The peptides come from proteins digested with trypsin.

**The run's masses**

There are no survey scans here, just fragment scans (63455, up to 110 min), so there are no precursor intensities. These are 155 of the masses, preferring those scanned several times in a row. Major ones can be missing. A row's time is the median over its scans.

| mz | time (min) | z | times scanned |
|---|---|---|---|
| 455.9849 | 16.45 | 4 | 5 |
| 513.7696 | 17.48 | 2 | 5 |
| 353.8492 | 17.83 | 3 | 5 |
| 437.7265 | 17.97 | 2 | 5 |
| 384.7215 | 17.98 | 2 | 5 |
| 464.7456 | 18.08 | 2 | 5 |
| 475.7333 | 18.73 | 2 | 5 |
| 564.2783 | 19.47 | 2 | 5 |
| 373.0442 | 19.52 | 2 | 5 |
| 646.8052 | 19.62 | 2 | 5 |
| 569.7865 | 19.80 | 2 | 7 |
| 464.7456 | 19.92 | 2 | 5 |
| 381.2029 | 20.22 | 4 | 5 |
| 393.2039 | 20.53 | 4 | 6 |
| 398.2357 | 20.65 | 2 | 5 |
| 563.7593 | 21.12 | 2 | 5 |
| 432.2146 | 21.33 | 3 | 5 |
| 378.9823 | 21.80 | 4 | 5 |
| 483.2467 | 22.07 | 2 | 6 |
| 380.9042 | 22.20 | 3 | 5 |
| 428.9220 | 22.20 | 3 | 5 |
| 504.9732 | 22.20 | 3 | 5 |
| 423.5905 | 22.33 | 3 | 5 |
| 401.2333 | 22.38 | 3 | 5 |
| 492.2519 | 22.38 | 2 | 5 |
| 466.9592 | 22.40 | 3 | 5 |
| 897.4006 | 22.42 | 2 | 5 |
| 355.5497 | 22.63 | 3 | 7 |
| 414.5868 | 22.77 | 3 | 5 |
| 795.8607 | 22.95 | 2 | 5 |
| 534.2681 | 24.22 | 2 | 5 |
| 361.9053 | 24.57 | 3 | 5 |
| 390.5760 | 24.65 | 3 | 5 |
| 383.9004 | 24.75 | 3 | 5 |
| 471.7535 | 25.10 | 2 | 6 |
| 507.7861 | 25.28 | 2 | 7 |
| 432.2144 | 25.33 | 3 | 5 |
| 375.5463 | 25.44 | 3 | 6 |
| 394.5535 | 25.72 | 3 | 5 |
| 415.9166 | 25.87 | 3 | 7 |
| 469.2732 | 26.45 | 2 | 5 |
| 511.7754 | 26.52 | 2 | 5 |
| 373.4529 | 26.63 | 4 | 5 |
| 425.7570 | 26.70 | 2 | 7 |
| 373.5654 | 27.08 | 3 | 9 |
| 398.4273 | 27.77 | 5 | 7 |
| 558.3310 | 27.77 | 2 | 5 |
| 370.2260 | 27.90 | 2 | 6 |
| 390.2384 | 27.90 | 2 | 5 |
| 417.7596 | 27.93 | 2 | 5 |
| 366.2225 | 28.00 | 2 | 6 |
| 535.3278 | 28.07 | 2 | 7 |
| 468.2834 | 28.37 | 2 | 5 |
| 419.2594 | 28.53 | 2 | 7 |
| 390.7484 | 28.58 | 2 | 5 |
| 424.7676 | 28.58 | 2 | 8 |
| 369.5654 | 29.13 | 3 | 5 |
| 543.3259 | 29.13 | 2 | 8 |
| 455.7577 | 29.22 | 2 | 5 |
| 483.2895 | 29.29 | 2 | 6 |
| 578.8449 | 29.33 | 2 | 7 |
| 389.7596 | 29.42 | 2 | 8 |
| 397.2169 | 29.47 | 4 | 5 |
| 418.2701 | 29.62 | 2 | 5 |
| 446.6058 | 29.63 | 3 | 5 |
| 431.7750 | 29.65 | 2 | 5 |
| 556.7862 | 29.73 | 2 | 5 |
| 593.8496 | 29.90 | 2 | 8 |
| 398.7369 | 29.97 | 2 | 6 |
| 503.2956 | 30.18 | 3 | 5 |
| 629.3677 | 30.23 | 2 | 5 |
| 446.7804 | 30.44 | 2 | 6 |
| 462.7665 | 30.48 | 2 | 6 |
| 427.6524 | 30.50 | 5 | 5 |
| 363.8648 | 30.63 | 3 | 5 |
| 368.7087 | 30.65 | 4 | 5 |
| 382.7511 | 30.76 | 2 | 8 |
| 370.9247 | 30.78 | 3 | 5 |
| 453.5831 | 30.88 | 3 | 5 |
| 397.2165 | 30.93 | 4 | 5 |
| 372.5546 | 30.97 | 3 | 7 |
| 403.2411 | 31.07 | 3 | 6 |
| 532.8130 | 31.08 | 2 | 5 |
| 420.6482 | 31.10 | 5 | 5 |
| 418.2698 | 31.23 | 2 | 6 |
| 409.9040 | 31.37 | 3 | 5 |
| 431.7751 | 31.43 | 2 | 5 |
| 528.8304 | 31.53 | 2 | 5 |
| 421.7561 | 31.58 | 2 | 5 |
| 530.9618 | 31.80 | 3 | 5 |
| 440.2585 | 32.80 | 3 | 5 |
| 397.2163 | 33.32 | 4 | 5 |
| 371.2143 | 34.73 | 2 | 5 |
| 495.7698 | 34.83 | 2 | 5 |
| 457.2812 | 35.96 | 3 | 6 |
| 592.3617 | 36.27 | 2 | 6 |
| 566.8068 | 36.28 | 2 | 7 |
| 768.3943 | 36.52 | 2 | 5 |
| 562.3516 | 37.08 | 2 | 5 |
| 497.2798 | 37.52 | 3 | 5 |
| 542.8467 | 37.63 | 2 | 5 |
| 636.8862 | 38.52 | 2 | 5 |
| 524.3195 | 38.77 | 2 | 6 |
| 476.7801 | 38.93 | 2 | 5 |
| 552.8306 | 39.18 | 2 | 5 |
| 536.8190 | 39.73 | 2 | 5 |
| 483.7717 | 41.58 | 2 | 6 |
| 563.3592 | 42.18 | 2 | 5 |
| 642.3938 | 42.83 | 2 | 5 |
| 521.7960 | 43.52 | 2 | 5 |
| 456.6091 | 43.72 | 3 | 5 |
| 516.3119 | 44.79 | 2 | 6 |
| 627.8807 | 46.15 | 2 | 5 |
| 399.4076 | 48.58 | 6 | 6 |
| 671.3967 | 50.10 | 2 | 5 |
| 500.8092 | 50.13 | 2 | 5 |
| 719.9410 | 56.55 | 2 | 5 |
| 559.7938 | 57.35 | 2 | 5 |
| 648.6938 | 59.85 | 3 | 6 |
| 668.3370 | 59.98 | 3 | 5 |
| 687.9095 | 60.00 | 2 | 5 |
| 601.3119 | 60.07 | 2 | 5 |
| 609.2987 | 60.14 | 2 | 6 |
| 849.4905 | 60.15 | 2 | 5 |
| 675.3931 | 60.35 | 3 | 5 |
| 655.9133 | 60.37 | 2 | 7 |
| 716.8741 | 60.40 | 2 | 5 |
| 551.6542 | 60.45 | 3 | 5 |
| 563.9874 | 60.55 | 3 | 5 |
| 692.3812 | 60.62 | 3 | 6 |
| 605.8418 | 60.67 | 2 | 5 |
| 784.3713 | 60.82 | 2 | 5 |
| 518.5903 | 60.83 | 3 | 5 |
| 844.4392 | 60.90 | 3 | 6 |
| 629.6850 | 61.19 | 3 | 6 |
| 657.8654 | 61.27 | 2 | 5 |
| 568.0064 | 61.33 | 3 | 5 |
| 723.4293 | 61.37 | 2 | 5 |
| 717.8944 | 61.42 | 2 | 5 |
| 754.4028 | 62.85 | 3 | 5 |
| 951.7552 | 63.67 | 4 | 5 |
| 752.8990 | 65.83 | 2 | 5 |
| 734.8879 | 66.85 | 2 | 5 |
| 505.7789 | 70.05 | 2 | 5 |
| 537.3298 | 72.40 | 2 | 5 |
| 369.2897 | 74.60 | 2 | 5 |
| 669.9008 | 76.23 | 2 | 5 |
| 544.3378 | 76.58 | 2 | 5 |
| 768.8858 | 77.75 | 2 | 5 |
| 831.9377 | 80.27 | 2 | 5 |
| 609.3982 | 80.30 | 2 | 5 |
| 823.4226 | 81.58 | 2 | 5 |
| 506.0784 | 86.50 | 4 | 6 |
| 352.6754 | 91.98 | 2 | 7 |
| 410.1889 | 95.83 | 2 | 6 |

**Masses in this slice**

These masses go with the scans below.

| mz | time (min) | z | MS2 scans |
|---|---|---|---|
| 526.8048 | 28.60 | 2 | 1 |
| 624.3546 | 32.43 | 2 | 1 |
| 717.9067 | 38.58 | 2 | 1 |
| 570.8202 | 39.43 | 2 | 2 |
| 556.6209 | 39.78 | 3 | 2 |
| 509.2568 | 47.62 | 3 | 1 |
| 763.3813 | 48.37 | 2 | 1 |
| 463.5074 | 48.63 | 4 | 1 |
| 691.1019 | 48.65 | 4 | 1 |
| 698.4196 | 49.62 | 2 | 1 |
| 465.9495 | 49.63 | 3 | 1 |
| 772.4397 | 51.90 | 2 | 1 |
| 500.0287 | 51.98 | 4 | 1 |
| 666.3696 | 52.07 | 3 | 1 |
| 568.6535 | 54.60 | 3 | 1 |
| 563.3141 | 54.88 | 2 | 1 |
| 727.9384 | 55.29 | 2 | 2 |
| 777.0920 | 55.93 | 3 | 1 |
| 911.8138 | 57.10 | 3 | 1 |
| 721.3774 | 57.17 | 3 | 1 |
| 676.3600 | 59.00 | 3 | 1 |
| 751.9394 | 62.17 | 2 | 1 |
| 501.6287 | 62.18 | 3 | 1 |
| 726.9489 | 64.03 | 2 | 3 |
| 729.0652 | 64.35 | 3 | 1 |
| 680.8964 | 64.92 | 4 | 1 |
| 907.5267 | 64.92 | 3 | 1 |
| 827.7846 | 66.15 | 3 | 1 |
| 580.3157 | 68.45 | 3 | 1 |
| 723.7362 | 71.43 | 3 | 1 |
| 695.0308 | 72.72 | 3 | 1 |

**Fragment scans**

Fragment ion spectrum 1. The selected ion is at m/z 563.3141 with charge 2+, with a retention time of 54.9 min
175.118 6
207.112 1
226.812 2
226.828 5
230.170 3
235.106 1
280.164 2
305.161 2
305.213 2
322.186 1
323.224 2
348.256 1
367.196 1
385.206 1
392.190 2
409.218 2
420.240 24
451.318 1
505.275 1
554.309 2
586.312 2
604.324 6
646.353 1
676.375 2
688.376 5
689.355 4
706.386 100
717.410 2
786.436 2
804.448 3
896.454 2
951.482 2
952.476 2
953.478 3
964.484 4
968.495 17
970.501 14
Call: (tmtpro)-DPSLSFR (0.99)
Identified fragments: y1 at 175.118, internal SF-28 at 207.112, internal SF at 235.106, y2-17 at 305.161, tag ion at 305.213, y2 at 322.186, internal PSLS at 385.206, y3-17 at 392.190, y3 at 409.218, b1 at 420.240, y4-17 at 505.275, precursor-18^2+ at 554.309, b3-18 at 586.312, b3 at 604.324, y6-18 at 688.376, y6-17 at 689.355, y6 at 706.386, b4 at 717.410, b5-18 at 786.436

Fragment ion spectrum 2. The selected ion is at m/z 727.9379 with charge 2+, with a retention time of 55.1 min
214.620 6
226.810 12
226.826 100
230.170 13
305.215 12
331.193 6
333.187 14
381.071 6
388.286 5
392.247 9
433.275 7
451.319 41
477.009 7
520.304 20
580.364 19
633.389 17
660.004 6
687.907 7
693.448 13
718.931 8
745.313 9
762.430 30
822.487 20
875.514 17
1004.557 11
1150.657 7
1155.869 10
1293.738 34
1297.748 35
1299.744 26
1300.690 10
Call: (tmtpro)-SQIEIQ(deam)K(tmtpro) (0.99)
Identified fragments: tag ion at 305.215, b1 at 392.247, y1 at 451.319, b2 at 520.304, y2 at 580.364, b3 at 633.389, y3 at 693.448, precursor-18^2+ at 718.931, b4 at 762.430, y4 at 822.487, b5 at 875.514, b6 at 1004.557

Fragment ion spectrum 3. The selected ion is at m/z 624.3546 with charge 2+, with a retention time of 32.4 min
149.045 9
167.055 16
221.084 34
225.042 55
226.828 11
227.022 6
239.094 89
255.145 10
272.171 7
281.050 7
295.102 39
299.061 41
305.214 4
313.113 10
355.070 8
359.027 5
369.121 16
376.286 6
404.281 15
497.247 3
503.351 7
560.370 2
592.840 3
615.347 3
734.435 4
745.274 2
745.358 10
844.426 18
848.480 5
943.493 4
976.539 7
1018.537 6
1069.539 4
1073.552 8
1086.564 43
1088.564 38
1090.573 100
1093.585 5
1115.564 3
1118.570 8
Call: (tmtpro)-VVGSSNQPR (0.90)
Identified fragments: y2-17 at 255.145, y2 at 272.171, tag ion at 305.214, a1 at 376.286, b1 at 404.281, y4-17 at 497.247, b2 at 503.351, b3 at 560.370, precursor-18^2+ at 615.347, b5 at 734.435, y7 at 745.358, y8 at 844.426, b6 at 848.480, b7 at 976.539

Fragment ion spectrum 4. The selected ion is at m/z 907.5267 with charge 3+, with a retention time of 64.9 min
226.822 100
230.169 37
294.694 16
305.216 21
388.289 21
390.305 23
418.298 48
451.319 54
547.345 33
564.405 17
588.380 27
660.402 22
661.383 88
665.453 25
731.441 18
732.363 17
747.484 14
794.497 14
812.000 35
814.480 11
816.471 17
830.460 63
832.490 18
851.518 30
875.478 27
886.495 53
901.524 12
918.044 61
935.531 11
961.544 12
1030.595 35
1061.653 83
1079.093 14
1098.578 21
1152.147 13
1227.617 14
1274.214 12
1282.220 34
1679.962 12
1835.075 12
Call: (tmtpro)-IENPQPDEK(tmtpro)PLGETLK(tmtpro) (0.99)
Identified fragments: tag ion at 305.216, a1 at 390.305, b1 at 418.298, y1 at 451.319, b2 at 547.345, y2 at 564.405, b3 at 661.383, y3 at 665.453, y8^2+ at 747.484, y4 at 794.497, y9^2+ at 812.000, b9^2+ at 830.460, y5 at 851.518, b5 at 886.495, precursor-18^3+ at 901.524, y11^2+ at 918.044, b11^2+ at 935.531, y13^2+ at 1030.595, y7 at 1061.653, b14^2+ at 1079.093, b7 at 1098.578, y15^2+ at 1152.147, b8 at 1227.617, y11 at 1835.075

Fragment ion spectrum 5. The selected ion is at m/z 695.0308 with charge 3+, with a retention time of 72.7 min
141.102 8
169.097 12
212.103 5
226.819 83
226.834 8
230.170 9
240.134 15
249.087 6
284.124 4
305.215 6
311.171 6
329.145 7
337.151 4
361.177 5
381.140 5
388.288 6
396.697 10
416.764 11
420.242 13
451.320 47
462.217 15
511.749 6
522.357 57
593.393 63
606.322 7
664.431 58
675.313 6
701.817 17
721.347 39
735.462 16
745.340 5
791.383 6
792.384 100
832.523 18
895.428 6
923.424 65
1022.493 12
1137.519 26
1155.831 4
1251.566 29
Call: (tmtpro)-DWDAMVDNPAAAAK(tmtpro) (0.99)
Identified fragments: internal PA-28 at 141.102, internal PA at 169.097, internal NP at 212.103, internal PAA at 240.134, tag ion at 305.215, internal PAAA at 311.171, internal VDN at 329.145, y6^2+ at 416.764, b1 at 420.242, y1 at 451.320, y2 at 522.357, y3 at 593.393, b2 at 606.322, y4 at 664.431, b3 at 721.347, y5 at 735.462, b4 at 792.384, y6 at 832.523, a5 at 895.428, b5 at 923.424, b6 at 1022.493, b7 at 1137.519, b8 at 1251.566

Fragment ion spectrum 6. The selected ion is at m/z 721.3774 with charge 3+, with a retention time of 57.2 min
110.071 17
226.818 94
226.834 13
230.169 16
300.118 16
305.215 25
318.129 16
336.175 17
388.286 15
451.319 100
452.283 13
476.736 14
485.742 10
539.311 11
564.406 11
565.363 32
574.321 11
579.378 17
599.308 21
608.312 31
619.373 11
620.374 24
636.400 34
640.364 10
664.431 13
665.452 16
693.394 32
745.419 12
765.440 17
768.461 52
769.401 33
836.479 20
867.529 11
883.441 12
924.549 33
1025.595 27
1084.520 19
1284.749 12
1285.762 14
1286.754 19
Call: (tmtpro)-FSTENSNLEAEANK(tmtpro) (0.99)
Identified fragments: internal STE-18 at 300.118, tag ion at 305.215, internal STE at 318.129, y1 at 451.319, b1 at 452.283, b2 at 539.311, y2 at 565.363, y3-17 at 619.373, y3 at 636.400, b3 at 640.364, y4 at 765.440, b4 at 769.401, y5 at 836.479, b5 at 883.441, b7 at 1084.520

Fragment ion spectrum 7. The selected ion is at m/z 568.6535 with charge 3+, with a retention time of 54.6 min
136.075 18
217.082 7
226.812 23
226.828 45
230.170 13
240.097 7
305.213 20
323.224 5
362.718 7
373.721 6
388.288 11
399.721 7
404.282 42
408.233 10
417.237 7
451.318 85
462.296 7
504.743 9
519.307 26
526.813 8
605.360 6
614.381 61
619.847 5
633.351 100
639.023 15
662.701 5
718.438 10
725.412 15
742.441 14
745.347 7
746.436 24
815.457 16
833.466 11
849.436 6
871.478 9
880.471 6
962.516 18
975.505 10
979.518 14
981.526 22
Call: (tmtpro)-VN(deam)NLSEQYK(tmtpro) (0.95)
Identified fragments: imm. Y at 136.075, internal SE at 217.082, tag ion at 305.213, b1 at 404.282, y1 at 451.318, b2 at 519.307, a3 at 605.360, y2 at 614.381, b3 at 633.351, a4 at 718.438, y3-17 at 725.412, y3 at 742.441, b4 at 746.436, b5-18 at 815.457, b5 at 833.466, y4 at 871.478, b6 at 962.516

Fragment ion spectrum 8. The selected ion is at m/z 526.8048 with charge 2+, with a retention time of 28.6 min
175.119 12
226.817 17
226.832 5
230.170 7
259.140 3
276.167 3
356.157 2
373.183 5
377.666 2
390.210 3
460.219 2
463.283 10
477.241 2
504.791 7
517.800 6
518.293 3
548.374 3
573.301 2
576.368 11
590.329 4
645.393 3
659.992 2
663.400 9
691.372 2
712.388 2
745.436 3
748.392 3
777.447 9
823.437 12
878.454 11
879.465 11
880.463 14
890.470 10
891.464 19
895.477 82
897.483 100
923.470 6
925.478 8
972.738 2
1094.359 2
Call: (tmtpro)-GTLSNTR (0.99)
Identified fragments: y1 at 175.119, y2-17 at 259.140, y2 at 276.167, y3-17 at 373.183, y3 at 390.210, y4-17 at 460.219, b2 at 463.283, y4 at 477.241, precursor-18^2+ at 517.800, precursor-17^2+ at 518.293, a3 at 548.374, y5-17 at 573.301, b3 at 576.368, y5 at 590.329, b4-18 at 645.393, b4 at 663.400, y6 at 691.372, b5 at 777.447

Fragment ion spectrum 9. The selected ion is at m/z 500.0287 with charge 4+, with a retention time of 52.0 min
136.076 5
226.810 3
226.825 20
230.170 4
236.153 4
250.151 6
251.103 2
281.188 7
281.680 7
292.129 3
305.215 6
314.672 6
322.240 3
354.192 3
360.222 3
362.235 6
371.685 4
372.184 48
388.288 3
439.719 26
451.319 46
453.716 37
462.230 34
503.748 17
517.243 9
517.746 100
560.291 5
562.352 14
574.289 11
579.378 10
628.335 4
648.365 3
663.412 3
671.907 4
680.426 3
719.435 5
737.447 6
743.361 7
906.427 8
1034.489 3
Call: (tmtpro)-GHEDYQIIGTQK(tmtpro) (0.99)
Identified fragments: imm. Y at 136.076, b2^2+ at 250.151, y2-17^2+ at 281.680, internal YQ at 292.129, tag ion at 305.215, b3^2+ at 314.672, y4-18^2+ at 360.222, b1 at 362.235, b4^2+ at 372.184, y1 at 451.319, b5^2+ at 453.716, b6^2+ at 517.746, y2-17 at 562.352, b7^2+ at 574.289, y2 at 579.378, b3 at 628.335, y3 at 680.426, y4-18 at 719.435, y4 at 737.447, b4 at 743.361, b5 at 906.427, b6 at 1034.489

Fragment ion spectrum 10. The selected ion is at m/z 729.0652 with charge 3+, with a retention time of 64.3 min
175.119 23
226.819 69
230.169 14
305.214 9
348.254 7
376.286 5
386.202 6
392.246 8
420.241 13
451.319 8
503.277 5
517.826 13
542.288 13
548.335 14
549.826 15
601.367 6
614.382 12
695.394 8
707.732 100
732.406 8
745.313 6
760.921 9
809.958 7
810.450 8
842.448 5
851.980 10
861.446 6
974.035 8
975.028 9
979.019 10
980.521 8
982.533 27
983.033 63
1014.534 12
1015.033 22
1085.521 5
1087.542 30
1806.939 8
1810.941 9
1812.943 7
Call: (tmtpro)-DM(ox)VK(tmtpro)PEEMVVLDR (0.99)
Identified fragments: y1 at 175.119, tag ion at 305.214, y3-17 at 386.202, a1 at 392.246, b1 at 420.241, b2-64 at 503.277, b4^2+ at 549.826, y5 at 601.367, precursor-64^3+ at 707.732, y6 at 732.406, y11^2+ at 809.958, b9^2+ at 842.448, y7 at 861.446, y9 at 1087.542

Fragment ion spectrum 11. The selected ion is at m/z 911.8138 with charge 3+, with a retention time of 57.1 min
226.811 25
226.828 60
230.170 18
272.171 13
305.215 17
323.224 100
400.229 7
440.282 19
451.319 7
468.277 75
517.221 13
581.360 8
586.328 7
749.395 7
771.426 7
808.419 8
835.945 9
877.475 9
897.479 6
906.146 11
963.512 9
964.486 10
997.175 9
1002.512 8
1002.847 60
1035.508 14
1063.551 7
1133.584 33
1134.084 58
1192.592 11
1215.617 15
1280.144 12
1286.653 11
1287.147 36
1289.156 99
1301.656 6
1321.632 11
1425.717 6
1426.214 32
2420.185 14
Call: (tmtpro)-YPNETAK(tmtpro)EEVTNYSVQPR (0.99)
Identified fragments: y2 at 272.171, tag ion at 305.215, y3 at 400.229, a1 at 440.282, b1 at 468.277, y5 at 586.328, y6 at 749.395, b8^2+ at 771.426, b4 at 808.419, b9^2+ at 835.945, y12^2+ at 877.475, precursor-17^3+ at 906.146, y14^2+ at 963.512, y8 at 964.486, y9 at 1063.551, y17^2+ at 1133.584, y17^2+ iso1 at 1134.084, y10 at 1192.592, y11 at 1321.632

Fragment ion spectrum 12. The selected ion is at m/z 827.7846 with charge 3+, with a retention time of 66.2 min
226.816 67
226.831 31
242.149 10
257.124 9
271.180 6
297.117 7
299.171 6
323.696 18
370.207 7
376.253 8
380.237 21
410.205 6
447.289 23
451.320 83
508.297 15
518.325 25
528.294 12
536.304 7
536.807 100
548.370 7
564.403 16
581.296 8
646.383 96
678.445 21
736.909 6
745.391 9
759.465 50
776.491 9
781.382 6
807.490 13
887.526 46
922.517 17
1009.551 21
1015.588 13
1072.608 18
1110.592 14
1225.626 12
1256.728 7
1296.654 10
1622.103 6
Call: (tmtpro)-AAAQLQQGLADTSDENLK(tmtpro) (0.99)
Identified fragments: internal QL at 242.149, internal QQ at 257.124, internal QGL at 299.171, internal QLQ at 370.207, b1 at 376.253, b2 at 447.289, y1 at 451.320, b3 at 518.325, y2 at 564.403, b4 at 646.383, y3 at 678.445, b5 at 759.465, y4 at 807.490, b6 at 887.526, y5 at 922.517, y6 at 1009.551, b7 at 1015.588, b8 at 1072.608, y7 at 1110.592, y8 at 1225.626, b10 at 1256.728, y9 at 1296.654

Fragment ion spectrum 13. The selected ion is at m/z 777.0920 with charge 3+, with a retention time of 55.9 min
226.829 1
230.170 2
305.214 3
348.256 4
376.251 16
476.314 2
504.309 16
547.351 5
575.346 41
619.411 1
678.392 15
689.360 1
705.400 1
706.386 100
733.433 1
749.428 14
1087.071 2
Call: (tmtpro)-DFDVTTNATPEQVRK(tmtpro) (0.60)
Identified fragments: tag ion at 305.214

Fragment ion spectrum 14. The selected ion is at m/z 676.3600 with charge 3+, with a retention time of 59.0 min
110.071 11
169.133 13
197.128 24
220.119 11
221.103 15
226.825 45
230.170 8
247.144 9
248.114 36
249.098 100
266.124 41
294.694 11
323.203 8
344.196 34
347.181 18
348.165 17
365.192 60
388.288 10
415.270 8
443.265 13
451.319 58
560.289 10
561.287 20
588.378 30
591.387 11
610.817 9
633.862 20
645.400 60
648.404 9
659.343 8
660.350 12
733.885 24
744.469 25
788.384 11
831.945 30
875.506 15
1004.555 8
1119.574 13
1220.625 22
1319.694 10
Call: QHVPVFVTDEMVGHK(tmtpro) (0.99)
Identified fragments: imm. H at 110.071, internal VP-28 at 169.133, internal VP at 197.128, internal VF at 247.144, b2-18 at 248.114, b2-17 at 249.098, b2 at 266.124, y2^2+ at 294.694, y3^2+ at 323.203, internal PVF at 344.196, b3-18 at 347.181, b3-17 at 348.165, b3 at 365.192, internal VPVF at 443.265, y1 at 451.319, y7^2+ at 560.289, y2 at 588.378, y8^2+ at 610.817, y3 at 645.400, internal PVFVTD at 659.343, y9^2+ at 660.350, y10^2+ at 733.885, y4 at 744.469, y12^2+ at 831.945, y5 at 875.506, y6 at 1004.555, y7 at 1119.574, y8 at 1220.625, y9 at 1319.694

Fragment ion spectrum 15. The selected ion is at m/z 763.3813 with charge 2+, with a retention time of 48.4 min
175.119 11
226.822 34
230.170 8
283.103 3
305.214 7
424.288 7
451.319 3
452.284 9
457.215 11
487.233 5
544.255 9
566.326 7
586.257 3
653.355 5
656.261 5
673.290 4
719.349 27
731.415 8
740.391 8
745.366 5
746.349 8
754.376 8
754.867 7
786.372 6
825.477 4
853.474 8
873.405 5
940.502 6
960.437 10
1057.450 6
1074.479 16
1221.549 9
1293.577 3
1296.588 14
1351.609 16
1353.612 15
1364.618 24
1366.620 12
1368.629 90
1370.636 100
Call: (tmtpro)-FNSSLSED(-h2o)GQR (0.85)
Identified fragments: y1 at 175.119, internal D(-h2o)GQ at 283.103, tag ion at 305.214, a1 at 424.288, b1 at 452.284, y4 at 457.215, b2 at 566.326, y5 at 586.257, b3 at 653.355, y6-17 at 656.261, y6 at 673.290, b4 at 740.391, precursor-18^2+ at 754.376, precursor-17^2+ at 754.867, y7 at 786.372, a5 at 825.477, b5 at 853.474, y8 at 873.405, b6 at 940.502, y9 at 960.437, y10-17 at 1057.450, y10 at 1074.479

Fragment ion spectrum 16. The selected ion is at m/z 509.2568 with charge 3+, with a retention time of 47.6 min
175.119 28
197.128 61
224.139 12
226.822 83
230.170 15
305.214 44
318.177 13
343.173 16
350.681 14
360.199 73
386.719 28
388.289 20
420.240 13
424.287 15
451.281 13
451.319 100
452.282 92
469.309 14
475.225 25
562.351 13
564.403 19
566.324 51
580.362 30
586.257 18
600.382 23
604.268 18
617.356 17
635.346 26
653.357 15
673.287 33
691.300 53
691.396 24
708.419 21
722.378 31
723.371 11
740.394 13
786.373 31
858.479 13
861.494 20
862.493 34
Call: (tmtpro)-FNSSLS(-h2o)EDGQR (0.40); alternatively (tmtpro)-FNSS(-h2o)LSEDGQR (0.10); alternatively (tmtpro)-FNS(-h2o)SLSEDGQR (0.05)
These differ only in where the modification sits.
Identified fragments, taking the likeliest candidate: y1 at 175.119, tag ion at 305.214, y3-17 at 343.173, y3 at 360.199, a1 at 424.287, b1 at 452.282, y4 at 475.225, b2 at 566.324, y5-18 at 586.257, y5 at 604.268, b3-18 at 635.346, b3 at 653.357, y6 at 673.287, b4-18 at 722.378, b4 at 740.394, y7 at 786.373

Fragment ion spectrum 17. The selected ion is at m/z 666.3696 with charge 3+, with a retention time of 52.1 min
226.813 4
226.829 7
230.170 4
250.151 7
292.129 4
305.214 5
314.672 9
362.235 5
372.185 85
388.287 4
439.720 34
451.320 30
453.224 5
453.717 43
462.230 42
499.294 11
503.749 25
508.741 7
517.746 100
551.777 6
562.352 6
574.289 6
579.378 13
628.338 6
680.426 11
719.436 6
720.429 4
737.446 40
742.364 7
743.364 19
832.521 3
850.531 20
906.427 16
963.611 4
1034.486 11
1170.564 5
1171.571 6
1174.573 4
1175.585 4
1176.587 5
The same neutral mass as scan 9, in a different charge state and at about the same time. Shared peaks include scan 9's b5^2+, b6, b6^2+, b7^2+, y1, y2, y3 and y4.
Call: (tmtpro)-GHEDYQIIGTQK(tmtpro) (0.99)
Identified fragments: b2^2+ at 250.151, internal YQ at 292.129, tag ion at 305.214, b3^2+ at 314.672, b1 at 362.235, b4^2+ at 372.185, y1 at 451.320, b5^2+ at 453.717, b2 at 499.294, b6-18^2+ at 508.741, b6^2+ at 517.746, y2-17 at 562.352, b7^2+ at 574.289, y2 at 579.378, b3 at 628.338, y3 at 680.426, y4-18 at 719.436, y4 at 737.446, b4 at 743.364, y5-18 at 832.521, y5 at 850.531, b5 at 906.427, y6 at 963.611, b6 at 1034.486

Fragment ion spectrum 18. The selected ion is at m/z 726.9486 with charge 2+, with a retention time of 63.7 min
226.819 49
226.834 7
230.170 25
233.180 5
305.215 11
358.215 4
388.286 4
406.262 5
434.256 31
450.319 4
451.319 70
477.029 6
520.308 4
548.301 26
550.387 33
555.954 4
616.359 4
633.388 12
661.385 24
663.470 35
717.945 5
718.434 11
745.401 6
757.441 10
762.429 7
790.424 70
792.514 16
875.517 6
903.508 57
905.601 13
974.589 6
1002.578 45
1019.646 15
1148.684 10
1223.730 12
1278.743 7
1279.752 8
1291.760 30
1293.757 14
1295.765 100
Call: (tmtpro)-ENLELVK(tmtpro) (0.99)
Identified fragments: tag ion at 305.215, a1 at 406.262, b1 at 434.256, y1 at 451.319, a2 at 520.308, b2 at 548.301, y2 at 550.387, a3 at 633.388, b3 at 661.385, y3 at 663.470, precursor-18^2+ at 717.945, precursor-17^2+ at 718.434, a4 at 762.429, b4 at 790.424, y4 at 792.514, a5 at 875.517, b5 at 903.508, y5 at 905.601, a6 at 974.589, b6 at 1002.578, y6 at 1019.646

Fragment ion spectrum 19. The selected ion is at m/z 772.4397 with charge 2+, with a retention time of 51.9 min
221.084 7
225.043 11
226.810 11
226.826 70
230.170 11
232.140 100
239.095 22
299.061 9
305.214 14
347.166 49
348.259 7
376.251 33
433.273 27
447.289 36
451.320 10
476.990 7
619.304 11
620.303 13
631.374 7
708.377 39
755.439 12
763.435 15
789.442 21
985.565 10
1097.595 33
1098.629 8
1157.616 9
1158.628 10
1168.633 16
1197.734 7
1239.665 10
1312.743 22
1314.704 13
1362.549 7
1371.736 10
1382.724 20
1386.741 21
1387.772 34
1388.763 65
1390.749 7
Call: (tmtpro)-AAPSGTPVLVN(deam)GR (0.99)
Identified fragments: y2 at 232.140, tag ion at 305.214, y3 at 347.166, a1 at 348.259, b1 at 376.251, b2 at 447.289, b4 at 631.374, y7 at 755.439, precursor-18^2+ at 763.435, b6 at 789.442, b8 at 985.565, y11 at 1097.595, y12 at 1168.633, b11 at 1312.743

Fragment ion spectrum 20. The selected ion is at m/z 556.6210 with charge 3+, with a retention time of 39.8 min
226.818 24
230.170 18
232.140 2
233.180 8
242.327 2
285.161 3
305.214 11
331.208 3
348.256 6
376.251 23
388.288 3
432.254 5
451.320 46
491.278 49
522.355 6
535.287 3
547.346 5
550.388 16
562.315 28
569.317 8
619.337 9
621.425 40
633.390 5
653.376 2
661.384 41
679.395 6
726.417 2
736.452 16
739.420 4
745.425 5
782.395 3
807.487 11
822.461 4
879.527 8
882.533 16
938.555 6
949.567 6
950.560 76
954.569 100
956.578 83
Call: (tmtpro)-EQGYM(ox)GLHTVGR (0.90)
Identified fragments: y2 at 232.140, y5^2+ at 285.161, tag ion at 305.214, y3 at 331.208, y4 at 432.254, precursor-64^3+ at 535.287, b2 at 562.315, y5 at 569.317, b3 at 619.337, y7 at 739.420, b4 at 782.395, y8-64 at 822.461

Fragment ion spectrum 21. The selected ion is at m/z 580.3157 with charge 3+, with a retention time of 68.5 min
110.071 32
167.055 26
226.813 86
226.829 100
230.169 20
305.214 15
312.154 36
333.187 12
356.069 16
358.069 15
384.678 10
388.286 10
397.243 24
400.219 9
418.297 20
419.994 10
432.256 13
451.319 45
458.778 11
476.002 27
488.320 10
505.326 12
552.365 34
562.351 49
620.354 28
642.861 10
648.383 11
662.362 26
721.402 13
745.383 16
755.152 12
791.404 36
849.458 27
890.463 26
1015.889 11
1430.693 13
Call: (tmtpro)-LSDTQVEMVVSAR (0.99)
Identified fragments: tag ion at 305.214, y3 at 333.187, b1 at 418.297, y4 at 432.256, b2 at 505.326, b3 at 620.354, y6 at 662.362, b4 at 721.402, y7 at 791.404, b5 at 849.458, y8 at 890.463

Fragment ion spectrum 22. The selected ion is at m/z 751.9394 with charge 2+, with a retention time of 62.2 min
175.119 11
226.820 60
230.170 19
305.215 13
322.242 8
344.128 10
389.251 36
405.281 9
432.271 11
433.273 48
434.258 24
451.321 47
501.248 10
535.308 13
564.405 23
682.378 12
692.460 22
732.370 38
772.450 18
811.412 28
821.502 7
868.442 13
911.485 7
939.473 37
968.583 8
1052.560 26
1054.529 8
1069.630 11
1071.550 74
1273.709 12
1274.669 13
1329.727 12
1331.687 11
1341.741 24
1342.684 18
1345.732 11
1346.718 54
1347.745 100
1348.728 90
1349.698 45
Call: (tmtpro)-ETFEGALK(tmtpro) (0.99)
Identified fragments: tag ion at 305.215, b1 at 434.258, y1 at 451.321, b2 at 535.308, y2 at 564.405, b3 at 682.378, y4 at 692.460, b4 at 811.412, y5 at 821.502, b5 at 868.442, a6 at 911.485, b6 at 939.473, y6 at 968.583, b7 at 1052.560, y7 at 1069.630
Likely co-fragmented peptide: (tmtpro)-QPLEPMDITR (2+), giving y1 at 175.119, y3 at 389.251, y6 at 732.370, b4 at 772.450, y9 at 1071.550

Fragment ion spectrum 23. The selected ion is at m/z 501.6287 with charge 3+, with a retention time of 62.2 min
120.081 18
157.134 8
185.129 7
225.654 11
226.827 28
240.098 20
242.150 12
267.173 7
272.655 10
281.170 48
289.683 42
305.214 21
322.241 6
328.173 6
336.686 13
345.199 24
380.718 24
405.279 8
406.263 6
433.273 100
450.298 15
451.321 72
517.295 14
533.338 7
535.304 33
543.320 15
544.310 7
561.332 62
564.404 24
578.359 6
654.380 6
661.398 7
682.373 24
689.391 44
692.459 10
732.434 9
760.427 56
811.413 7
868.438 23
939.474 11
Same neutral mass as scan 22, in a different charge state and at about the same time. The peaks in common include that scan's b2, b3, b4, b5, b6, y1, y2 and y4.
Call: (tmtpro)-ETFEGALK(tmtpro) (0.98)
Identified fragments: imm. F at 120.081, internal GAL at 242.150, tag ion at 305.214, a1 at 406.263, y1 at 451.321, b2-18 at 517.295, b2 at 535.304, y2 at 564.404, a3 at 654.380, b3 at 682.373, y4 at 692.459, b4 at 811.413, b5 at 868.438, b6 at 939.474

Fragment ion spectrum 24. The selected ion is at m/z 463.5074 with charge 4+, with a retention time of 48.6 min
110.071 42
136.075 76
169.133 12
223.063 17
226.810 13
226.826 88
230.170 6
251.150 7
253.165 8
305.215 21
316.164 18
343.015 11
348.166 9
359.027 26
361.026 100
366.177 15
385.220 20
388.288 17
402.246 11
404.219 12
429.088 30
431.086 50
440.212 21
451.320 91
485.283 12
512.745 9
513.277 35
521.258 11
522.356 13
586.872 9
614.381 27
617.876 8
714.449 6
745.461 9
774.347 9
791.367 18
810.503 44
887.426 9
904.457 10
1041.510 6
Call: LRDQYDLHPVYK(tmtpro) (0.99)
Identified fragments: imm. H at 110.071, imm. Y at 136.075, internal LH at 251.150, b2-17 at 253.165, tag ion at 305.215, internal DLH at 366.177, b3 at 385.220, y1 at 451.320, a4 at 485.283, b8-17^2+ at 512.745, b4 at 513.277, b8^2+ at 521.258, y2 at 614.381, b6-17 at 774.347, b6 at 791.367, y4 at 810.503, b7-17 at 887.426, b7 at 904.457, b8 at 1041.510

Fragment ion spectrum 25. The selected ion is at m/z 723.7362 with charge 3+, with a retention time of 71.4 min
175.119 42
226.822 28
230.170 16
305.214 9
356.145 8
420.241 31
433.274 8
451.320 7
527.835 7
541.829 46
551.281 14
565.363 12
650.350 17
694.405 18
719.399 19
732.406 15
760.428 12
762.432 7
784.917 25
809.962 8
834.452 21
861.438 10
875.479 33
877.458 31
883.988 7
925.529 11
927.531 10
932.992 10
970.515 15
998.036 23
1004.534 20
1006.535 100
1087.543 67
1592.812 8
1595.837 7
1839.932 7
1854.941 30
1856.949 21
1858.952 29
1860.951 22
Compared with scan 10, the neutral mass is about 15.99 Da lighter. Recurring here: that scan's b1, y1, y6, y9 and y11^2+. Shifted by that mass, divided by the ion's charge: that scan's b4^2+ to 541.829, b9^2+ to 834.452.
Call: (tmtpro)-DMVK(tmtpro)PEEMVVLDR (0.99)
Identified fragments: y1 at 175.119, tag ion at 305.214, internal PEE at 356.145, b1 at 420.241, b4^2+ at 541.829, b2 at 551.281, b3 at 650.350, b7^2+ at 719.399, y6 at 732.406, y10^2+ at 760.428, b8^2+ at 784.917, y11^2+ at 809.962, b9^2+ at 834.452, y12^2+ at 875.479, b10^2+ at 883.988, b12^2+ at 998.036, y9 at 1087.543

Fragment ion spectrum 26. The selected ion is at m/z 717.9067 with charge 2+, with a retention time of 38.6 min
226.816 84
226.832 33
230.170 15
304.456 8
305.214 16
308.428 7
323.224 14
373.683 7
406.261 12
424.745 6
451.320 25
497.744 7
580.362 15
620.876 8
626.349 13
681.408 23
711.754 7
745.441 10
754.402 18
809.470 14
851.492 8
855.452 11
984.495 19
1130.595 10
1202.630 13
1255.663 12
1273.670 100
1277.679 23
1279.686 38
Call: (tmtpro)-TGYQTEK(tmtpro) (0.99)
Identified fragments: tag ion at 305.214, b1 at 406.261, y1 at 451.320, y2 at 580.362, b3 at 626.349, y3 at 681.408, b4 at 754.402, y4 at 809.470, b5 at 855.452, b6 at 984.495

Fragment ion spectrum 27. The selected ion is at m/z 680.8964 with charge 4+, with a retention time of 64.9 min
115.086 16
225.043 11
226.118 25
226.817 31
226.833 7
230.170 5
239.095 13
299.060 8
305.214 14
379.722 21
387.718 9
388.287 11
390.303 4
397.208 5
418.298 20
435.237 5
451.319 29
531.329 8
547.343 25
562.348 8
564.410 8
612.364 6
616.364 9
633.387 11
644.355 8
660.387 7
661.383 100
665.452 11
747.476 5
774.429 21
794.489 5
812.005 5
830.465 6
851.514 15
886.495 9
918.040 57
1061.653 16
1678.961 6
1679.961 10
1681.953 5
The same neutral mass as scan 4, in a different charge state and at about the same time. The peaks in common include that scan's y2, y3, y4, y5, y7, y8^2+, y9^2+ and y11^2+.
Call: (tmtpro)-IENPQPDEK(tmtpro)PLGETLK(tmtpro) (0.99)
Identified fragments: internal PQ at 226.118, tag ion at 305.214, a1 at 390.303, internal PLGE at 397.208, b1 at 418.298, y1 at 451.319, y7^2+ at 531.329, b2 at 547.343, internal EK(tmtpro) at 562.348, y2 at 564.410, y11^3+ at 612.364, a3 at 633.387, b3-17 at 644.355, b3 at 661.383, y3 at 665.452, y8^2+ at 747.476, internal PDEK(tmtpro) at 774.429, y4 at 794.489, y9^2+ at 812.005, b9^2+ at 830.465, y5 at 851.514, b5 at 886.495, y11^2+ at 918.040, y7 at 1061.653

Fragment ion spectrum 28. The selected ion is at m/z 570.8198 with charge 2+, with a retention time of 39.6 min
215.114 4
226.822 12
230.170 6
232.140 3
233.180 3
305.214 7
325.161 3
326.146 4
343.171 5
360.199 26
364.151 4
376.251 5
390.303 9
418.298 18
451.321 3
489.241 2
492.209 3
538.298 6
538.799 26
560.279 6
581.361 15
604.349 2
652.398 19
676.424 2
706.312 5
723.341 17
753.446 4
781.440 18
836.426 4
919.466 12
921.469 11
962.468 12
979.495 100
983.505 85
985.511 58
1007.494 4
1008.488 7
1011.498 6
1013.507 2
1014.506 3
Call: (tmtpro)-IYAEQGR (0.99)
Identified fragments: y2-17 at 215.114, y2 at 232.140, tag ion at 305.214, y3-17 at 343.171, y3 at 360.199, internal YAE at 364.151, a1 at 390.303, b1 at 418.298, y4 at 489.241, internal YAEQ at 492.209, y5 at 560.279, b2 at 581.361, b3 at 652.398, y6-17 at 706.312, y6 at 723.341, a4 at 753.446, b4 at 781.440

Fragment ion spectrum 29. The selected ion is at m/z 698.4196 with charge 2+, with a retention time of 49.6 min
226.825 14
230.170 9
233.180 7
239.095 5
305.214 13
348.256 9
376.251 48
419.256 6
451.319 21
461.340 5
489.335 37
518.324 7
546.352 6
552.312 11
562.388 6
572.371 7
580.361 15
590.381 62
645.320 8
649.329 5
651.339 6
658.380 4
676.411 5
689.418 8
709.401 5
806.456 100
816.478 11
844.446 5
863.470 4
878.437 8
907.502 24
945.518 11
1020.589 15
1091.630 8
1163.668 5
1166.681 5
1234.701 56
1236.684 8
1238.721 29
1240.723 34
Call: (tmtpro)-ALTPEEK(tmtpro) (0.99)
Identified fragments: tag ion at 305.214, a1 at 348.256, b1 at 376.251, y1 at 451.319, a2 at 461.340, b2 at 489.335, a3 at 562.388, b3-18 at 572.371, y2 at 580.361, b3 at 590.381, precursor-18^2+ at 689.418, y3 at 709.401, y4 at 806.456, b5 at 816.478, y5 at 907.502, b6 at 945.518, y6 at 1020.589

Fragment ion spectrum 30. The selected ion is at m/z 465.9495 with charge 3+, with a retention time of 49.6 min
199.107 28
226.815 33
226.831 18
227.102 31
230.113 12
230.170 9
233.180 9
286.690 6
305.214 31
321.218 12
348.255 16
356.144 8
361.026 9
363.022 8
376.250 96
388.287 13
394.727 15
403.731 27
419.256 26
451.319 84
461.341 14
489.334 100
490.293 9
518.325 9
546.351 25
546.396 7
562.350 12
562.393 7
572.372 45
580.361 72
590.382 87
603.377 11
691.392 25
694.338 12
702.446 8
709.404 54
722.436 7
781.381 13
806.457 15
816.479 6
The same neutral mass as scan 29, in a different charge state and at about the same time. The peaks in common include scan 29's b1, b2, b3, b5, y1, y2, y3 and y4.
Call: (tmtpro)-ALTPEEK(tmtpro) (0.99)
Identified fragments: internal TP at 199.107, internal PE at 227.102, tag ion at 305.214, a1 at 348.255, internal PEE at 356.144, b1 at 376.250, y4-18^2+ at 394.727, y4^2+ at 403.731, y1 at 451.319, a2 at 461.341, b2 at 489.334, y2-18 at 562.350, a3 at 562.393, b3-18 at 572.372, y2 at 580.361, b3 at 590.382, y3-18 at 691.392, y3 at 709.404, y4 at 806.457, b5 at 816.479

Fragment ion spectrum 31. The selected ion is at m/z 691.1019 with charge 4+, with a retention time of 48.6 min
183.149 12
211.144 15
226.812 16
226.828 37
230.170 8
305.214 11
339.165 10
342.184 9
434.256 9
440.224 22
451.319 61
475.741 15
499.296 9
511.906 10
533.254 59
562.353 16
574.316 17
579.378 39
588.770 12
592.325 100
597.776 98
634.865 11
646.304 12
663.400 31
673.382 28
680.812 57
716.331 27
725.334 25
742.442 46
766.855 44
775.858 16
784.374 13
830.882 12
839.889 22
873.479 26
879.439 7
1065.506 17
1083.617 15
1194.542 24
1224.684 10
Call: (tmtpro)-HGHNEADEPSATQPLMYQK(tmtpro) (0.99)
Identified fragments: internal PL-28 at 183.149, internal PL at 211.144, tag ion at 305.214, internal PLM at 342.184, b5^2+ at 440.224, y1 at 451.319, b6^2+ at 475.741, b2 at 499.296, b7^2+ at 533.254, y2-17 at 562.353, y2 at 579.378, b8-18^2+ at 588.770, b8^2+ at 597.776, b9^2+ at 646.304, b10-18^2+ at 680.812, b11-18^2+ at 716.331, b11^2+ at 725.334, y3 at 742.442, b12-18^2+ at 766.855, b12^2+ at 775.858, b13-18^2+ at 830.882, b13^2+ at 839.889, y4 at 873.479, b5 at 879.439, b7 at 1065.506, y6 at 1083.617, b8 at 1194.542

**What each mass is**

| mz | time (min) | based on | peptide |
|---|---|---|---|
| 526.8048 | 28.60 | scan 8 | (tmtpro)-GTLSNTR |
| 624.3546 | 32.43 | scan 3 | (tmtpro)-VVGSSNQPR |
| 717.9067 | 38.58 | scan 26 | (tmtpro)-TGYQTEK(tmtpro) |
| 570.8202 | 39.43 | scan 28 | (tmtpro)-IYAEQGR |
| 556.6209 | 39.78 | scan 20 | (tmtpro)-EQGYM(ox)GLHTVGR |
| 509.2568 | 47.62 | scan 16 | (tmtpro)-FNSSLS(-h2o)EDGQR (only a guess) |
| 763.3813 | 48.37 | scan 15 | (tmtpro)-FNSSLSED(-h2o)GQR |
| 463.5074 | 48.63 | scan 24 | LRDQYDLHPVYK(tmtpro) |
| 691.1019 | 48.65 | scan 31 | (tmtpro)-HGHNEADEPSATQPLMYQK(tmtpro) |
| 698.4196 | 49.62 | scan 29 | (tmtpro)-ALTPEEK(tmtpro) |
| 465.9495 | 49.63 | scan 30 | (tmtpro)-ALTPEEK(tmtpro) |
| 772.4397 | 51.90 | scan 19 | (tmtpro)-AAPSGTPVLVN(deam)GR |
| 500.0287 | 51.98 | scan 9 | (tmtpro)-GHEDYQIIGTQK(tmtpro) |
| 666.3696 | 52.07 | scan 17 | (tmtpro)-GHEDYQIIGTQK(tmtpro) |
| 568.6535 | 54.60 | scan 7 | (tmtpro)-VN(deam)NLSEQYK(tmtpro) |
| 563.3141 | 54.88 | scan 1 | (tmtpro)-DPSLSFR |
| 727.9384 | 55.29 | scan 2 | (tmtpro)-SQIEIQ(deam)K(tmtpro) |
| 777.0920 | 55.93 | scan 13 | (tmtpro)-DFDVTTNATPEQVRK(tmtpro) (uncertain) |
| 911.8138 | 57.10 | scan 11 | (tmtpro)-YPNETAK(tmtpro)EEVTNYSVQPR |
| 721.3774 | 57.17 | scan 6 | (tmtpro)-FSTENSNLEAEANK(tmtpro) |
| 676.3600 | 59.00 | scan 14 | QHVPVFVTDEMVGHK(tmtpro) |
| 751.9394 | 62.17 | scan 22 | (tmtpro)-ETFEGALK(tmtpro) |
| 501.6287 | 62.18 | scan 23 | (tmtpro)-ETFEGALK(tmtpro) |
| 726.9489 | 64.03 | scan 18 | (tmtpro)-ENLELVK(tmtpro) |
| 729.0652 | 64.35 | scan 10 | (tmtpro)-DM(ox)VK(tmtpro)PEEMVVLDR |
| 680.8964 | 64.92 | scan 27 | (tmtpro)-IENPQPDEK(tmtpro)PLGETLK(tmtpro) |
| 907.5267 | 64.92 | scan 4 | (tmtpro)-IENPQPDEK(tmtpro)PLGETLK(tmtpro) |
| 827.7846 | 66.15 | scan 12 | (tmtpro)-AAAQLQQGLADTSDENLK(tmtpro) |
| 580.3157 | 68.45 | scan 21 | (tmtpro)-LSDTQVEMVVSAR |
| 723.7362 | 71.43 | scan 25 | (tmtpro)-DMVK(tmtpro)PEEMVVLDR |
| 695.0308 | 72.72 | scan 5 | (tmtpro)-DWDAMVDNPAAAAK(tmtpro) |